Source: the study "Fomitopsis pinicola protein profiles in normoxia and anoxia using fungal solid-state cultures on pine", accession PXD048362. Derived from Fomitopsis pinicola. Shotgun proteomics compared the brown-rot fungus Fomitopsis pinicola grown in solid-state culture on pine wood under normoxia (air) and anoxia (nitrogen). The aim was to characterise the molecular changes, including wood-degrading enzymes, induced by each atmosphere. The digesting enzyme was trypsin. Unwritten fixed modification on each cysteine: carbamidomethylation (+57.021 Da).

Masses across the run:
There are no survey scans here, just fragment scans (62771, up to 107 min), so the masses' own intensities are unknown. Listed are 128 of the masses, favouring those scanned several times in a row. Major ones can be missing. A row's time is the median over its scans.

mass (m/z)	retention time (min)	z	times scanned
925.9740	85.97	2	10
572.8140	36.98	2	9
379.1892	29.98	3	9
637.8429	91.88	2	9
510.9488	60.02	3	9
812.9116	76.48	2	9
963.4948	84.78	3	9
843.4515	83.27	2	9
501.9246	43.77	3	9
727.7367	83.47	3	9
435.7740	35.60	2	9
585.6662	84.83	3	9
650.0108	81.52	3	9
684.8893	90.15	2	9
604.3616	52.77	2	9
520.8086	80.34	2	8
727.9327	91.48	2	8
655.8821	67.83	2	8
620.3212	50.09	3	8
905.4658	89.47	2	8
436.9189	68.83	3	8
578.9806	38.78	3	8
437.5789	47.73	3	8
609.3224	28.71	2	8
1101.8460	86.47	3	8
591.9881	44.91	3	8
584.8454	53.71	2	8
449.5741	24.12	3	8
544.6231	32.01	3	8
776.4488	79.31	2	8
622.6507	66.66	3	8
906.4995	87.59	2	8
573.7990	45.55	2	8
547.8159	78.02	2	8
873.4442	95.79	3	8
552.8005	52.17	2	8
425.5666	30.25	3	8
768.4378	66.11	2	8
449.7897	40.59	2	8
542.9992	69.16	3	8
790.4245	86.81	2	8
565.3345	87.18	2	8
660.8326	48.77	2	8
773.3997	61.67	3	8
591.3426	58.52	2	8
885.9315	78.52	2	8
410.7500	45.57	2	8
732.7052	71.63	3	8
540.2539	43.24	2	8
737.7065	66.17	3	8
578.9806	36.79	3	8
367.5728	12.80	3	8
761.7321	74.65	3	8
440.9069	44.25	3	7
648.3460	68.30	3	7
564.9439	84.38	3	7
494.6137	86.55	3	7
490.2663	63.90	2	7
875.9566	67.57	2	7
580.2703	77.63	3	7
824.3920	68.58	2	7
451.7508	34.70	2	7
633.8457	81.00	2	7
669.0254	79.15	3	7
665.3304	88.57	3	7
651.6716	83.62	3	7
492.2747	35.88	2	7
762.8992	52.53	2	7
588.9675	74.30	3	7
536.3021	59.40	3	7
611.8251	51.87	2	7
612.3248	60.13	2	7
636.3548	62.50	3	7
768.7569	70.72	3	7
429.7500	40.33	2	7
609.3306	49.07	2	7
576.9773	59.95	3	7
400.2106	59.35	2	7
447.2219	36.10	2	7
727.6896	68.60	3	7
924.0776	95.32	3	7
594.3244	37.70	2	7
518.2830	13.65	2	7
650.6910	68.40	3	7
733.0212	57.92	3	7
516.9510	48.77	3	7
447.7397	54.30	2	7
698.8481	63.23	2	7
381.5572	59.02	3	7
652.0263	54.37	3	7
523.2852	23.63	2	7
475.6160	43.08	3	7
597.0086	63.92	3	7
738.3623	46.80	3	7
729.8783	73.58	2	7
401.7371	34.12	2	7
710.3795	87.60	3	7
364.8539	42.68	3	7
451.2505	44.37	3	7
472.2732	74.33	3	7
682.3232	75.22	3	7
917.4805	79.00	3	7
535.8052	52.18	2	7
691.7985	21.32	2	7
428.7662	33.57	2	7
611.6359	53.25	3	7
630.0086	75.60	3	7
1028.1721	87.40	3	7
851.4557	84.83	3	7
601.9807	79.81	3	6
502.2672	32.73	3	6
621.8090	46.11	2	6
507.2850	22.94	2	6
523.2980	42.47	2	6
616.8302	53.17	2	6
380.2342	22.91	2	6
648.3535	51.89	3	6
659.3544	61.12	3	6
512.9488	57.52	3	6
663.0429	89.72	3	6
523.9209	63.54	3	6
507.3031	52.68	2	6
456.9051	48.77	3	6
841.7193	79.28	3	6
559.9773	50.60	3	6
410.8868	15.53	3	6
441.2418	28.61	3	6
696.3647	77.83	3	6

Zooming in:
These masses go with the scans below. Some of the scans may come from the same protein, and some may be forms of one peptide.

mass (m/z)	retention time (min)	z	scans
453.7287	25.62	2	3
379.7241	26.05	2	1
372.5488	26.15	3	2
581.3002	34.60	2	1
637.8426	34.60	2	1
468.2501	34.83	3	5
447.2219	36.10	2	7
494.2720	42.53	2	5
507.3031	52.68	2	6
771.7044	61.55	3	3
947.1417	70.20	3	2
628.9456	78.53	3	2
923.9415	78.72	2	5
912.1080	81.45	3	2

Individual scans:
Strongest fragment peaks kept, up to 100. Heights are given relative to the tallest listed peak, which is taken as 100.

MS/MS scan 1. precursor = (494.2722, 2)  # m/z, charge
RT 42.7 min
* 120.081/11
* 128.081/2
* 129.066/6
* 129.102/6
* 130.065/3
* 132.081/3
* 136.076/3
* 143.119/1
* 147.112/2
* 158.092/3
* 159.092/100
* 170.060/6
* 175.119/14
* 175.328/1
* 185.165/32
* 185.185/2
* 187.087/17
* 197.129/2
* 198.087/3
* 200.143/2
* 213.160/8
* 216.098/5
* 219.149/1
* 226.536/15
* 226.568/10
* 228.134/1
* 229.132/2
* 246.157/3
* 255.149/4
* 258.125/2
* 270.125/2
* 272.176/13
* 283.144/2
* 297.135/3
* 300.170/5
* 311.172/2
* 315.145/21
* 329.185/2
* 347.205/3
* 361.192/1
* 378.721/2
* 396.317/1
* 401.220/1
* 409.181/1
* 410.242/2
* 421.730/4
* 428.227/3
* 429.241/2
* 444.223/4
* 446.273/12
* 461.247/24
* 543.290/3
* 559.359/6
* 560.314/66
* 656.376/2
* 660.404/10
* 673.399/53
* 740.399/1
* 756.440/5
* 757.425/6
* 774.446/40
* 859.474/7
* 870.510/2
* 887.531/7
Assignments: y1+ +R (175.119) | y2+ +A (246.157) | y3+ +T (347.205) | y4+ +N (461.247) | y5+ +V (560.314) | y6+ +L (673.399) | y7+ +W (859.474) | b2+ +GA (129.066) | b3+ +W (315.145) | b4+ +L (428.227) | y1-NH3+ (158.092) | y2-NH3+ (229.132) | y4-NH3+ (444.223) | y5-NH3+ (543.290) | y6-NH3+ (656.376) | y7-NH3++ (421.730) | b3-H2O+ (297.135) | internal NT-H2O (198.087) | internal NT (216.098) | internal AW (258.125) | internal WL-CO (272.176) | internal WL (300.170) | immonium W (159.092)
Candidates, best first:
1. GAWLVNTAR (moderate)
2. GAWIVNTAR (very weak)
I/L variants: identical fragment masses.
From: Formate dehydrogenase (FOMPIDRAFT_1039841, S8G416, Fomitopsis schrenkii)
Probably co-isolated: VLNTLTGIR (2+), giving b2+ (213.160) | y4+ (446.273) | y5+ (559.359) | y6+ (660.404) | y7+ (774.446) | y8+ (887.531)

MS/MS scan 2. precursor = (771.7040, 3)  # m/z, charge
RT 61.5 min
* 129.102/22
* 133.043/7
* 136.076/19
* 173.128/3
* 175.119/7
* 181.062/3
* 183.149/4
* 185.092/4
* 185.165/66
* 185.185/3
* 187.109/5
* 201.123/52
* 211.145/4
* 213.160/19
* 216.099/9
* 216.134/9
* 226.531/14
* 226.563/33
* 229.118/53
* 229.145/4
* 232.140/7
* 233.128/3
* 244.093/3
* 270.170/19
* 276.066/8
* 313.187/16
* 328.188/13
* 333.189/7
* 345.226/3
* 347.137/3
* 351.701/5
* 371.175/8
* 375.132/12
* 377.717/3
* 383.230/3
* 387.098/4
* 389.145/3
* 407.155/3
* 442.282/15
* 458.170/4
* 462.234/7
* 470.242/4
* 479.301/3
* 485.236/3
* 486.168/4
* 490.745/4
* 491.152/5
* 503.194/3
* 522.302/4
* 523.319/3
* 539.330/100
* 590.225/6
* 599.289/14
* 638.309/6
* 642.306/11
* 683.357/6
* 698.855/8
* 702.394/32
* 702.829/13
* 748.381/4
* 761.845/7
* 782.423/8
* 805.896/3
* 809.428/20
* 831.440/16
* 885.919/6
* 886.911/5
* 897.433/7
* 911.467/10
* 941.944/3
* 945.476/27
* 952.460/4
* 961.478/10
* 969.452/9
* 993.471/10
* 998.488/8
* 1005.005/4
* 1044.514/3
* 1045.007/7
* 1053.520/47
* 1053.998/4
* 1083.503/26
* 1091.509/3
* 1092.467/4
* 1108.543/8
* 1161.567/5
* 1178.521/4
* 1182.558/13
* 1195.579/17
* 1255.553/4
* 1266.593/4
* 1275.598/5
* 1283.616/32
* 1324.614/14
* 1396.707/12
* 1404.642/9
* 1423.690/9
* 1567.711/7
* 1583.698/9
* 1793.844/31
Assignments: y1+ +R (175.119) | y3+ +GT (333.189) | y4+ +E (462.234) | y5+ +H (599.289) | y7+ +PL (809.428) | y8+ +C (969.452) | y8++ (485.236) | y9+ +N (1083.503) | y10+ +V (1182.558) | y11+ +T (1283.616) | y11++ (642.306) | y12+ +I (1396.707) | y12++ (698.855) | y13++ +V (748.381) | y14++ +D (805.896) | y15++ +C (885.919) | y17++ +SQ (993.471) | b2+ +DL (229.118) | b3+ +V (328.188) | y11-NH3+ (1266.593) | b14-H2O+ (1583.698) | a2+ (201.123) | internal CPL (371.175) | internal CDV (375.132) | internal QCDV (503.194) | immonium C(cam) (133.043)
Candidates, best first:
1. DLVSQCDVITVNCPLHEGTR (very strong)
From: Formate dehydrogenase (FOMPIDRAFT_1039841, S8G416, Fomitopsis schrenkii)

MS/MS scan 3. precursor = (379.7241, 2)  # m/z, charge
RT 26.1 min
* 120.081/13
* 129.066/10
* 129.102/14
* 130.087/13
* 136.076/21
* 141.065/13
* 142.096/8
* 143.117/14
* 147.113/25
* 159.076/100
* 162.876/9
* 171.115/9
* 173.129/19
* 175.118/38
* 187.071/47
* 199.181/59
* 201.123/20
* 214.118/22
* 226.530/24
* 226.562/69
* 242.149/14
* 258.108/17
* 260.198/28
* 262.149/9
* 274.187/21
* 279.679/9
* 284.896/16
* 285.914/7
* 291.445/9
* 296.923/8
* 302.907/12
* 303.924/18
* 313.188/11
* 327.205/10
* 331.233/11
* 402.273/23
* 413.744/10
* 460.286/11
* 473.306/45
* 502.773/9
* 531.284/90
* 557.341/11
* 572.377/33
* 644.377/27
Assignments: y1+ +K (147.113) | y2+ +L (260.198) | y3+ +A (331.233) | y4+ +A (402.273) | y5+ +A (473.306) | y6+ +V (572.377) | b2+ +DA (187.071) | y1-H2O+ (129.102) | y1-NH3+ (130.087) | a2+ (159.076) | internal AAA (214.118) | internal AVA (242.149) | internal AVAA (313.188) | internal AAAL (327.205)
Candidates, best first:
1. DAVAAALK (very strong)
From: Formate dehydrogenase (FOMPIDRAFT_1039841, S8G416, Fomitopsis schrenkii)

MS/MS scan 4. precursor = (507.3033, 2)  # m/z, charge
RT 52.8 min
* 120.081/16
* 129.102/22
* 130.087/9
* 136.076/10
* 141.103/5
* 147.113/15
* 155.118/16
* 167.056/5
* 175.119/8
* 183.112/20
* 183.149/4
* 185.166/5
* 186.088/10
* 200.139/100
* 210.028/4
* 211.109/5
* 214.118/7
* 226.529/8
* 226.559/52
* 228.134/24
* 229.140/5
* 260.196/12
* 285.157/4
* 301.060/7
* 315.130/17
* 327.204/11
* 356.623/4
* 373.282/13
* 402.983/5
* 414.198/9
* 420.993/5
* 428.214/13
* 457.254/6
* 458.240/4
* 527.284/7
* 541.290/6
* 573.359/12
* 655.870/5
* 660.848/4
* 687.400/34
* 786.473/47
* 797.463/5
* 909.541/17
Assignments: y1+ +K (147.113) | y2+ +L (260.196) | y3+ +L (373.282) | y5+ +AE (573.359) | y6+ +N (687.400) | y7+ +V (786.473) | b2+ +NL (228.134) | b3+ +V (327.204) | y1-H2O+ (129.102) | y1-NH3+ (130.087) | b2-NH3+ (211.109) | a2+ (200.139) | internal NA (186.088) | internal VN (214.118) | internal VNA (285.157) | internal NAE (315.130) | internal VNAE (414.198) | internal NAEL (428.214) | b2+ iso1 (229.140)
Candidates, best first:
1. NLVNAELLK (very strong)
From: Formate dehydrogenase (FOMPIDRAFT_1039841, S8G416, Fomitopsis schrenkii)

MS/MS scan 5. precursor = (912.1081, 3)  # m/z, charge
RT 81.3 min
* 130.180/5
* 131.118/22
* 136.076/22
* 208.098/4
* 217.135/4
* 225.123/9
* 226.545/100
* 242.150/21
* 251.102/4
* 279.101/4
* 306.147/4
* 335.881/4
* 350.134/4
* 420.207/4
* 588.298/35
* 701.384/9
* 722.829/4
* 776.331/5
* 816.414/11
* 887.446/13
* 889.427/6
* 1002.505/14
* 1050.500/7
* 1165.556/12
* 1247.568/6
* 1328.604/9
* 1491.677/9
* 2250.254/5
Assignments: y4+ (420.207) | y6+ +PA (588.298) | y7+ +L (701.384) | y8+ +D (816.414) | y9+ +A (887.446) | y10+ +Y (1050.500) | y11+ +D (1165.556) | y12+ +Y (1328.604) | y13+ +Y (1491.677) | b2+ +LQ (242.150) | b2-NH3+ (225.123) | internal YD-CO (251.102) | internal YD (279.101) | internal DYA (350.134) | immonium Y (136.076)
Candidates, best first:
1. LQPFNCKELLYYDYADLPADASK (strong)
From: Formate dehydrogenase (FOMPIDRAFT_1039841, S8G416, Fomitopsis schrenkii)

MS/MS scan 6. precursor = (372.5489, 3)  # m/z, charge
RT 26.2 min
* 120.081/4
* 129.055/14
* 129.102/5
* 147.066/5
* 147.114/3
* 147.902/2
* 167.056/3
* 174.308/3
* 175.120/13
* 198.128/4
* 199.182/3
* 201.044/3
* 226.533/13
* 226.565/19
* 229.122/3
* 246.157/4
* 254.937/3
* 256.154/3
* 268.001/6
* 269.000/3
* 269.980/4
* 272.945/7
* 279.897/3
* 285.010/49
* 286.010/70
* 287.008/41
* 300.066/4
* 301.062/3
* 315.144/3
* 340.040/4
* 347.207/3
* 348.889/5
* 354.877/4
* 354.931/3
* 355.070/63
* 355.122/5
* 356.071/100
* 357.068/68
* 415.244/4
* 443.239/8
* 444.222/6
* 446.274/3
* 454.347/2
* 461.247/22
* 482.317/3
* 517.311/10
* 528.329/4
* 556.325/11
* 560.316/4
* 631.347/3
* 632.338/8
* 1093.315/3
Assignments: y1+ +R (175.120) | y2+ +A (246.157) | y3+ +T (347.207) | y4+ +N (461.247) | y5+ +V (560.316) | b4+ (443.239) | b5+ +L (556.325) | y4-NH3+ (444.222) | b3-H2O++ (120.081) | a4+ (415.244) | a5+ (528.329)
Candidates, best first:
1. KGAWLVNTAR (moderate)
2. KGAWIVNTAR (very weak)
I/L variants: identical fragment masses.
From: Formate dehydrogenase (FOMPIDRAFT_1039841, S8G416, Fomitopsis schrenkii)

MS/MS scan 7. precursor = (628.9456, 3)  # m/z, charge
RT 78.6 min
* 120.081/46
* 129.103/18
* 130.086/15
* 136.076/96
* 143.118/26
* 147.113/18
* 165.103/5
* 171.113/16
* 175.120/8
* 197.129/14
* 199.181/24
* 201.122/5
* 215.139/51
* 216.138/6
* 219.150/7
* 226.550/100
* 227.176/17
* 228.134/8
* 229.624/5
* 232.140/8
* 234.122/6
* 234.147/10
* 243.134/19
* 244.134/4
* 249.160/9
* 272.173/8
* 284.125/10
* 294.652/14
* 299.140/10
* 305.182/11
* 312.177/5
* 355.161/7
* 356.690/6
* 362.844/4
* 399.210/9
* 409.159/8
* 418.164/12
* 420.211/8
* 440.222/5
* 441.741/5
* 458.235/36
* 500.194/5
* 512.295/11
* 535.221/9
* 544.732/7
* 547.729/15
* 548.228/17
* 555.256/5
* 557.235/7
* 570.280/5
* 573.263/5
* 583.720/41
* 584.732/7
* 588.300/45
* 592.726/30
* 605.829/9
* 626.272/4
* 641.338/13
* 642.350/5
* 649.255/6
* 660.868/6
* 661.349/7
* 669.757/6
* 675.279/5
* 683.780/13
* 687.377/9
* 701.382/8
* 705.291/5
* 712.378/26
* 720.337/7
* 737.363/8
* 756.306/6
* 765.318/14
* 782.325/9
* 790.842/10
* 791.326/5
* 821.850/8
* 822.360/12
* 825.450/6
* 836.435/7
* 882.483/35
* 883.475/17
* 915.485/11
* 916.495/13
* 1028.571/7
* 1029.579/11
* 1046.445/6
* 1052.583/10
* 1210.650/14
Compared with scan 5, this peptide measures about 849.49 Da lighter. Recurring here: that scan's y4+, y6+ and y7+.
Assignments: y1+ +K (147.113) | y2+ +S (234.147) | y3+ +A (305.182) | y4+ +D (420.211) | y6+ +PA (588.300) | y6++ (294.652) | y7+ +L (701.382) | y12++ (683.780) | y13++ +Y (765.318) | y14++ +L (821.850) | b2+ +EL (243.134) | y1-H2O+ (129.103) | y1-NH3+ (130.086) | y2-H2O+ (216.138) | y13-H2O++ (756.306) | a2+ (215.139) | internal PAD (284.125) | internal PADA (355.161) | internal LYY (440.222) | immonium Y (136.076)
Candidates, best first:
1. ELLYYDYADLPADASK and a calcium ion in place of two protons (+37.947 Da), position not fixed by the fragments (strong)
From: Formate dehydrogenase (FOMPIDRAFT_1039841, S8G416, Fomitopsis schrenkii)

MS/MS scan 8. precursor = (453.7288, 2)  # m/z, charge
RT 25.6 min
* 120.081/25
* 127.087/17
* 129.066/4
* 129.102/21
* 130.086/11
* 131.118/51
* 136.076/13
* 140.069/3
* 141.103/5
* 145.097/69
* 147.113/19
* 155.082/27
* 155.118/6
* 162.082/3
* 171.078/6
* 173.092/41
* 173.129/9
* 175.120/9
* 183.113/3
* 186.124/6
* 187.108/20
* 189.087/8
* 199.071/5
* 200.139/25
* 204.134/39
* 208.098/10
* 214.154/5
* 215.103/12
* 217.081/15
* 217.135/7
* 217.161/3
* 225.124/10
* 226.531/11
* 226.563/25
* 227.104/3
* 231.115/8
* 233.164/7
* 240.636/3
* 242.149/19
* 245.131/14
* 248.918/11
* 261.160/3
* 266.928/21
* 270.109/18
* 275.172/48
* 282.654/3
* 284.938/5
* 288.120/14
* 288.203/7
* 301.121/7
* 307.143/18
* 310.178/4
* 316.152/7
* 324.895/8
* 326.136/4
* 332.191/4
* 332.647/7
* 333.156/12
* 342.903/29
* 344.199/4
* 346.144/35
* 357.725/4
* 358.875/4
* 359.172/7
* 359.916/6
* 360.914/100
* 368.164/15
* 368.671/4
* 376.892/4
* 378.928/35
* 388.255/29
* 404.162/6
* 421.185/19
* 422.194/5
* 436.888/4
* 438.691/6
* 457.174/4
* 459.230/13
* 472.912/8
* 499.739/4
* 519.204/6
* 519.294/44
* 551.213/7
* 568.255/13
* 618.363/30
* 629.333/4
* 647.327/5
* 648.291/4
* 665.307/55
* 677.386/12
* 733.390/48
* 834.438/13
Assignments: y1+ +K (147.113) | y2+ +C (307.143) | y3+ +N (421.185) | y4+ +F (568.255) | y5+ +P (665.307) | y5++ (333.156) | b2+ +LQ (242.149) | y1-H2O+ (129.102) | y1-NH3+ (130.086) | y3-NH3+ (404.162) | b2-NH3+ (225.124) | a2+ (214.154) | immonium F (120.081)
Candidates, best first:
1. LQPFNCK (moderate)
From: Formate dehydrogenase (FOMPIDRAFT_1039841, S8G416, Fomitopsis schrenkii), if the peptide is right
Probably co-isolated: ATDVMLAGK (2+), giving b2+ (173.092) | y2+ (204.134) | y3+ (275.172) | b3+ (288.120) | y4+ (388.255) | y5+ (519.294) | y6+ (618.363) | y7+ (733.390) | y8+ (834.438)

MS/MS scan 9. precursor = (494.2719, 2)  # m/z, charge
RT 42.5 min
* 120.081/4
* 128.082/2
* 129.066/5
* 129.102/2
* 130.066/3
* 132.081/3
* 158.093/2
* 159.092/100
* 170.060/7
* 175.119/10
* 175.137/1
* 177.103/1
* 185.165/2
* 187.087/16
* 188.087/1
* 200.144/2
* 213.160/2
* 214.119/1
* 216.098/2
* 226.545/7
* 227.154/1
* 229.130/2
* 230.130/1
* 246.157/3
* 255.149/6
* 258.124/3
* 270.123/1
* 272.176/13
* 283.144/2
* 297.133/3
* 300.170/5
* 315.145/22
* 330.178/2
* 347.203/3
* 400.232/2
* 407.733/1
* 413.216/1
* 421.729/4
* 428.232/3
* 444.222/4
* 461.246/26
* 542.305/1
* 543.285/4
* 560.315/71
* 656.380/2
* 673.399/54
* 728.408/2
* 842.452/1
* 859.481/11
Assignments: y1+ +R (175.119) | y2+ +A (246.157) | y3+ +T (347.203) | y4+ +N (461.246) | y5+ +V (560.315) | y6+ +L (673.399) | y7+ +W (859.481) | b2+ +GA (129.066) | b3+ +W (315.145) | b4+ +L (428.232) | y1-NH3+ (158.093) | y2-NH3+ (229.130) | y3-NH3+ (330.178) | y4-NH3+ (444.222) | y5-H2O+ (542.305) | y5-NH3+ (543.285) | y6-NH3+ (656.380) | y7-NH3+ (842.452) | y7-NH3++ (421.729) | b3-H2O+ (297.133) | a4+ (400.232) | internal LV-CO (185.165) | internal LV (213.160) | internal VN (214.119) | internal NT (216.098) | internal AW-CO (230.130) | internal AW (258.124) | internal WL-CO (272.176) | internal WL (300.170) | immonium W (159.092)
Candidates, best first:
1. GAWLVNTAR (moderate)
2. GAWIVNTAR (very weak)
I/L variants: identical fragment masses.
From: Formate dehydrogenase (FOMPIDRAFT_1039841, S8G416, Fomitopsis schrenkii)

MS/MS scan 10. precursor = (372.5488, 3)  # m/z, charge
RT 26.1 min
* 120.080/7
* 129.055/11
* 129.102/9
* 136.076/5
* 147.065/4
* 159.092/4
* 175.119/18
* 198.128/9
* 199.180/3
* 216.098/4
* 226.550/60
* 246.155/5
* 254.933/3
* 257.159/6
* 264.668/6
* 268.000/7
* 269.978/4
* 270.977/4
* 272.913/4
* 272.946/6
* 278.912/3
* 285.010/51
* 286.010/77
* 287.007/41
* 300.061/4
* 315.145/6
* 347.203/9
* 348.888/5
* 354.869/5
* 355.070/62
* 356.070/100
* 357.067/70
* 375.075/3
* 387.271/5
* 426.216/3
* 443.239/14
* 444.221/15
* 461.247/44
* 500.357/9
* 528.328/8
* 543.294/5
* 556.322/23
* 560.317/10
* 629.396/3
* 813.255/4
Assignments: y1+ +R (175.119) | y2+ +A (246.155) | y3+ +T (347.203) | y4+ +N (461.247) | y5+ +V (560.317) | b3+ +KGA (257.159) | b4+ +W (443.239) | b5+ +L (556.322) | y4-NH3+ (444.221) | y5-NH3+ (543.294) | b3-H2O++ (120.080) | b4-NH3+ (426.216) | a5+ (528.328) | internal GAW (315.145) | immonium W (159.092)
Candidates, best first:
1. KGAWLVNTAR (moderate)
2. KGAWIVNTAR (very weak)
I/L variants: identical fragment masses.
From: Formate dehydrogenase (FOMPIDRAFT_1039841, S8G416, Fomitopsis schrenkii)

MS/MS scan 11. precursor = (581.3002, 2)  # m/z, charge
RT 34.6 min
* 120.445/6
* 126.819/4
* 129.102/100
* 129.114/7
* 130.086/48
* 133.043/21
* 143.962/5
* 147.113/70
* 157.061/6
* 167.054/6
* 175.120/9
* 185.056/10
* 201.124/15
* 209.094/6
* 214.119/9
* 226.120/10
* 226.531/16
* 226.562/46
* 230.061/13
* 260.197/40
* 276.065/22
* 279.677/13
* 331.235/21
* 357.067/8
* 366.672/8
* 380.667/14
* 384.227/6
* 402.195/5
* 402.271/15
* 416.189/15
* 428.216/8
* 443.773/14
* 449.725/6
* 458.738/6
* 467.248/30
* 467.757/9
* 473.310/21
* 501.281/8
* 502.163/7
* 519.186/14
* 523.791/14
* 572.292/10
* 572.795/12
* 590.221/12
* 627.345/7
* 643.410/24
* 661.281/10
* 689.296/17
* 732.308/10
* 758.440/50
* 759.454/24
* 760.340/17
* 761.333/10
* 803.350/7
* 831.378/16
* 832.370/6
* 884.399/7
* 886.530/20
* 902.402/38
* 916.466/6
Relative to scan 3, this peptide measures about 403.15 Da heavier. Shared peaks include scan 3's y1+, y2+, y3+, y4+ and y5+. Moved by the same mass: scan 3's b2+ to 590.221 (b5+ here).
Assignments: y1+ +K (147.113) | y2+ +L (260.197) | y3+ +A (331.235) | y4+ +A (402.271) | y5+ +A (473.310) | y7+ +AV (643.410) | y8+ +D (758.440) | y9+ +K (886.530) | y9++ (443.773) | y10++ +D (501.281) | b2+ +CD (276.065) | b4+ +KD (519.186) | b5+ +A (590.221) | b6+ +V (689.296) | b7+ +A (760.340) | b7++ (380.667) | b8+ +A (831.378) | b8++ (416.189) | b9+ +A (902.402) | y1-H2O+ (129.102) | y1-NH3+ (130.086) | b4-NH3+ (502.163) | b9-H2O+ (884.399) | a1+ (133.043) | precursor-H2O++ (572.292) | precursor-NH3++ (572.795) | internal AAA (214.119)
Candidates, best first:
1. CDKDAVAAALK (very strong)
From: Formate dehydrogenase (FOMPIDRAFT_1039841, S8G416, Fomitopsis schrenkii)

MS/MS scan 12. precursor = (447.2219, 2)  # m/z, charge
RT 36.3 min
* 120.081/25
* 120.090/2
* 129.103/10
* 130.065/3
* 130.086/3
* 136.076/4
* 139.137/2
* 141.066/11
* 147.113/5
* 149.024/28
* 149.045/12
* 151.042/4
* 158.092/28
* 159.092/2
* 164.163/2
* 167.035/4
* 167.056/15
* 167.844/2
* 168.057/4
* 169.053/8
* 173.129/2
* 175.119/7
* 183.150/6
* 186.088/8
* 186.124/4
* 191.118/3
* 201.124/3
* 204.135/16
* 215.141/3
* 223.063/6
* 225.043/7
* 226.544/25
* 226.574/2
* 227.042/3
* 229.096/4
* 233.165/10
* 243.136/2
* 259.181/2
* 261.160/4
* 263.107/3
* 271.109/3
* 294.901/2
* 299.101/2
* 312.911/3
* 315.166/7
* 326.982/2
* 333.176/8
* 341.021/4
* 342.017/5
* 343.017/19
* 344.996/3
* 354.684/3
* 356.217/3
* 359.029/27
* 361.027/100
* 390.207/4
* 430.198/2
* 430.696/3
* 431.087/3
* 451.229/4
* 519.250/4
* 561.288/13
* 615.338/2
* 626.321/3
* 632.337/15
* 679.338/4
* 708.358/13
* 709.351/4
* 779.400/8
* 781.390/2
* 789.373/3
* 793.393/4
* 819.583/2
Assignments: y1+ +K (147.113) | y2+ +G (204.135) | y3+ +E (333.176) | y5+ +DL (561.288) | y6+ +F (708.358) | y6++ (354.684) | y7+ +A (779.400) | y7++ (390.207) | b2+ +NA (186.088) | y1-H2O+ (129.103) | y1-NH3+ (130.086) | y2-H2O+ (186.124) | y3-H2O+ (315.166) | a2+ (158.092) | immonium F (120.081)
Candidates, best first:
1. NAFDLEGK (very strong)
From: Formate dehydrogenase (FOMPIDRAFT_1039841, S8G416, Fomitopsis schrenkii)

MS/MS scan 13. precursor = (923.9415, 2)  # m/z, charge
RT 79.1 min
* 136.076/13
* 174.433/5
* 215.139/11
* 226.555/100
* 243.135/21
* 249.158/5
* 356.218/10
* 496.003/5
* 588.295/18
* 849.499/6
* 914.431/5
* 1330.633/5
Assignments: y6+ (588.295) | b2+ +EL (243.135) | b3+ +L (356.218) | a2+ (215.139) | immonium Y (136.076)
Candidates, best first:
1. ELLYYDYADLPADASK (weak)
From: Formate dehydrogenase (FOMPIDRAFT_1039841, S8G416, Fomitopsis schrenkii), if the peptide is right

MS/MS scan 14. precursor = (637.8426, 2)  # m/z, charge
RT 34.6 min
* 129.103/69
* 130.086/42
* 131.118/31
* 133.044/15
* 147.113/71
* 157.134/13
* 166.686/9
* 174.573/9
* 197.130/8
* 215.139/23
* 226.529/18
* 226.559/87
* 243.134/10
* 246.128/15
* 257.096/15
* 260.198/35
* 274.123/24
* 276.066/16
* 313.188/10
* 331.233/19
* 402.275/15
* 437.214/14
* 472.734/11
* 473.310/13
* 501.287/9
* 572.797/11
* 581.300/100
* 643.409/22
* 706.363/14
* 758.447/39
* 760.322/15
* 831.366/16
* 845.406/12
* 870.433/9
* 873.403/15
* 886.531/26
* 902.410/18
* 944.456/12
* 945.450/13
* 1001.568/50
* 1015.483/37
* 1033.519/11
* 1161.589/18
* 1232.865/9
Compared with scan 11, this peptide measures about 113.08 Da heavier. Recurring here: that scan's y2+, y3+, y4+, y5+, y7+, y8+, y9+ and y10++. Moved by the same mass, divided by the ion's charge: that scan's b7++ to 437.214 (b8++ here), b8+ to 944.456 (b9+ here), b8++ to 472.734 (b9++ here), b9+ to 1015.483 (b10+ here).
Assignments: y1+ +K (147.113) | y2+ +L (260.198) | y3+ +A (331.233) | y4+ +A (402.275) | y5+ +A (473.310) | y7+ +AV (643.409) | y8+ +D (758.447) | y9+ +K (886.531) | y10+ +D (1001.568) | y10++ (501.287) | y11+ +C (1161.589) | y11++ (581.300) | b2+ +IC (274.123) | b8+ (873.403) | b8++ (437.214) | b9+ +A (944.456) | b9++ (472.734) | b10+ +A (1015.483) | y1-H2O+ (129.103) | y1-NH3+ (130.086) | y11-NH3++ (572.797) | a2+ (246.128) | internal CD (276.066) | internal AVAA (313.188) | immonium C(cam) (133.044)
Candidates, best first:
1. ICDKDAVAAALK (very strong)
From: Formate dehydrogenase (FOMPIDRAFT_1039841, S8G416, Fomitopsis schrenkii)

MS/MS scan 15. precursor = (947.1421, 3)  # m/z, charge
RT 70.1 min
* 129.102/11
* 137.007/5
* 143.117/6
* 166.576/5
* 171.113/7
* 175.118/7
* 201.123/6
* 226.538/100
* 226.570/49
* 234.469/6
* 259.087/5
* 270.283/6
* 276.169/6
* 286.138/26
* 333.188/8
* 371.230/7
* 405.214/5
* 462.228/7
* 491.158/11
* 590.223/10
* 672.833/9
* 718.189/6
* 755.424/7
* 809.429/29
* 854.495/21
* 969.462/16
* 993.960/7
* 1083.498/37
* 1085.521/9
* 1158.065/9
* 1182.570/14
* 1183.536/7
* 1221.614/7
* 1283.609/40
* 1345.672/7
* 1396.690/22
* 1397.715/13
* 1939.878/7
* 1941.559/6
Relative to scan 2, this peptide measures about 526.31 Da heavier. The peaks in common include that scan's y3+, y4+, y7+, y8+, y9+, y10+, y11+ and y12+. Moved by the same mass: that scan's b2+ to 755.424 (b7+ here), b3+ to 854.495 (b8+ here).
Assignments: y1+ +R (175.118) | y2+ +T (276.169) | y3+ +G (333.188) | y4+ +E (462.228) | y7+ +PLH (809.429) | y7++ (405.214) | y8+ +C (969.462) | y9+ +N (1083.498) | y10+ +V (1182.570) | y11+ +T (1283.609) | y12+ +I (1396.690) | b2+ +VA (171.113) | b3+ +D (286.138) | b7+ (755.424) | b8+ +V (854.495) | b12++ (672.833) | a2+ (143.117) | internal TV (201.123) | internal SQCD (491.158)
Candidates, best first:
1. VADLKDLVSQCDVITVNCPLHEGTR (very strong)
From: Formate dehydrogenase (FOMPIDRAFT_1039841, S8G416, Fomitopsis schrenkii)

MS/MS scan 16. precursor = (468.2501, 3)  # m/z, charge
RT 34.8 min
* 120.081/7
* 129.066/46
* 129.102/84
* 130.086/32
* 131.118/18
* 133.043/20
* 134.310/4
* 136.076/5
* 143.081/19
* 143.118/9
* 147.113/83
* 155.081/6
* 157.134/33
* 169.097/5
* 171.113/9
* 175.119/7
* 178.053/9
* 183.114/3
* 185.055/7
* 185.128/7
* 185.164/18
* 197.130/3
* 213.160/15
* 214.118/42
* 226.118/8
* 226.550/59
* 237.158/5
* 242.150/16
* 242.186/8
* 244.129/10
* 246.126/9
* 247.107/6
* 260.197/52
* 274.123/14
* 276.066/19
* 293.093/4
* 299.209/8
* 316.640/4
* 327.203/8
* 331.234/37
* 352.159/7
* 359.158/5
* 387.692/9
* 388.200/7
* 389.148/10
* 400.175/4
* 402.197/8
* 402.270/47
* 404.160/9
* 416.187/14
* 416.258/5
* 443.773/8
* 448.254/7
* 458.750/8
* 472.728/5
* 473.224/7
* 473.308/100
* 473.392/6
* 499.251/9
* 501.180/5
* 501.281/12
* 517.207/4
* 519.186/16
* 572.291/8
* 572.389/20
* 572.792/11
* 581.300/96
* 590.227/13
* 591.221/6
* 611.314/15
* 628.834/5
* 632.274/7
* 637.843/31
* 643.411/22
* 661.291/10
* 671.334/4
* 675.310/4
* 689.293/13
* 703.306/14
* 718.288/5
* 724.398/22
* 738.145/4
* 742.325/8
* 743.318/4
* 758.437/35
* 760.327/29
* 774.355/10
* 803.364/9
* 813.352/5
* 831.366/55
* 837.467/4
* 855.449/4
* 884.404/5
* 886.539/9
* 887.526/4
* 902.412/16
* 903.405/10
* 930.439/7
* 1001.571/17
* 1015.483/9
Against scan 14, this peptide measures about 128.06 Da heavier. Shared peaks include scan 14's y4+, y5+, y7+, y8+, y9+, y10+, y10++ and y11++.
Assignments: y1+ +K (147.113) | y2+ +L (260.197) | y3+ +A (331.234) | y4+ +A (402.270) | y5+ +A (473.308) | y5++ (237.158) | y7+ +AV (643.411) | y8+ +D (758.437) | y9+ +K (886.539) | y9++ (443.773) | y10+ +D (1001.571) | y10++ (501.281) | y11++ +C (581.300) | y12++ +I (637.843) | b2+ +GA (129.066) | b3+ +I (242.150) | b5+ +CD (517.207) | b7+ +KD (760.327) | b8+ +A (831.366) | b8++ (416.187) | b9+ +V (930.439) | y1-H2O+ (129.102) | y1-NH3+ (130.086) | y2-H2O+ (242.186) | y11-H2O++ (572.291) | y11-NH3++ (572.792) | y12-H2O++ (628.834) | b7-H2O+ (742.325) | b8-H2O+ (813.352) | internal AA (143.081) | internal AV-CO (143.118) | internal AI-CO (157.134) | internal AV (171.113) | internal AI (185.128) | internal AAA (214.118) | internal DK (244.129) | internal IC-CO (246.126) | internal IC (274.123) | internal CD (276.066) | internal AAAL (327.203) | internal DKD (359.158) | internal ICD (389.148) | internal CDK (404.160) | internal CDKD (519.186) | immonium C(cam) (133.043)
Candidates, best first:
1. GAICDKDAVAAALK (very strong)
From: Formate dehydrogenase (FOMPIDRAFT_1039841, S8G416, Fomitopsis schrenkii)

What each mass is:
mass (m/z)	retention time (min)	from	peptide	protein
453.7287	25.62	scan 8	LQPFNCK (uncertain)	Formate dehydrogenase (S8G416), if the peptide is right
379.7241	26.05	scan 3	DAVAAALK	Formate dehydrogenase (S8G416)
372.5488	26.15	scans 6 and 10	KGAWLVNTAR (I or L uncertain)	Formate dehydrogenase (S8G416)
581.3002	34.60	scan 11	CDKDAVAAALK	Formate dehydrogenase (S8G416)
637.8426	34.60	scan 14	ICDKDAVAAALK	Formate dehydrogenase (S8G416)
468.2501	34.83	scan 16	GAICDKDAVAAALK	Formate dehydrogenase (S8G416)
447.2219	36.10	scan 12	NAFDLEGK	Formate dehydrogenase (S8G416)
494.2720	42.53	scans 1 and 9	GAWLVNTAR (I or L uncertain)	Formate dehydrogenase (S8G416)
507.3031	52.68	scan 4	NLVNAELLK	Formate dehydrogenase (S8G416)
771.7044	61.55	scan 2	DLVSQCDVITVNCPLHEGTR	Formate dehydrogenase (S8G416)
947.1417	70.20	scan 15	VADLKDLVSQCDVITVNCPLHEGTR	Formate dehydrogenase (S8G416)
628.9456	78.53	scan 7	ELLYYDYADLPADASK + a calcium ion in place of two protons (+37.947 Da) (site open)	Formate dehydrogenase (S8G416)
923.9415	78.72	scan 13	ELLYYDYADLPADASK (uncertain)	Formate dehydrogenase (S8G416), if the peptide is right
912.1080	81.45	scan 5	LQPFNCKELLYYDYADLPADASK	Formate dehydrogenase (S8G416)

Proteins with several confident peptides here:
- Scans 1, 2, 3, 4, 5, 6, 7, 9, 10, 11, 12, 14, 15 and 16: 12 peptides of Formate dehydrogenase (FOMPIDRAFT_1039841, S8G416, Fomitopsis schrenkii). These scans cover residues 156-163, 181-203, 210-243 and 247-270 of its 358 residues. Scans 8 and 13 may belong here too.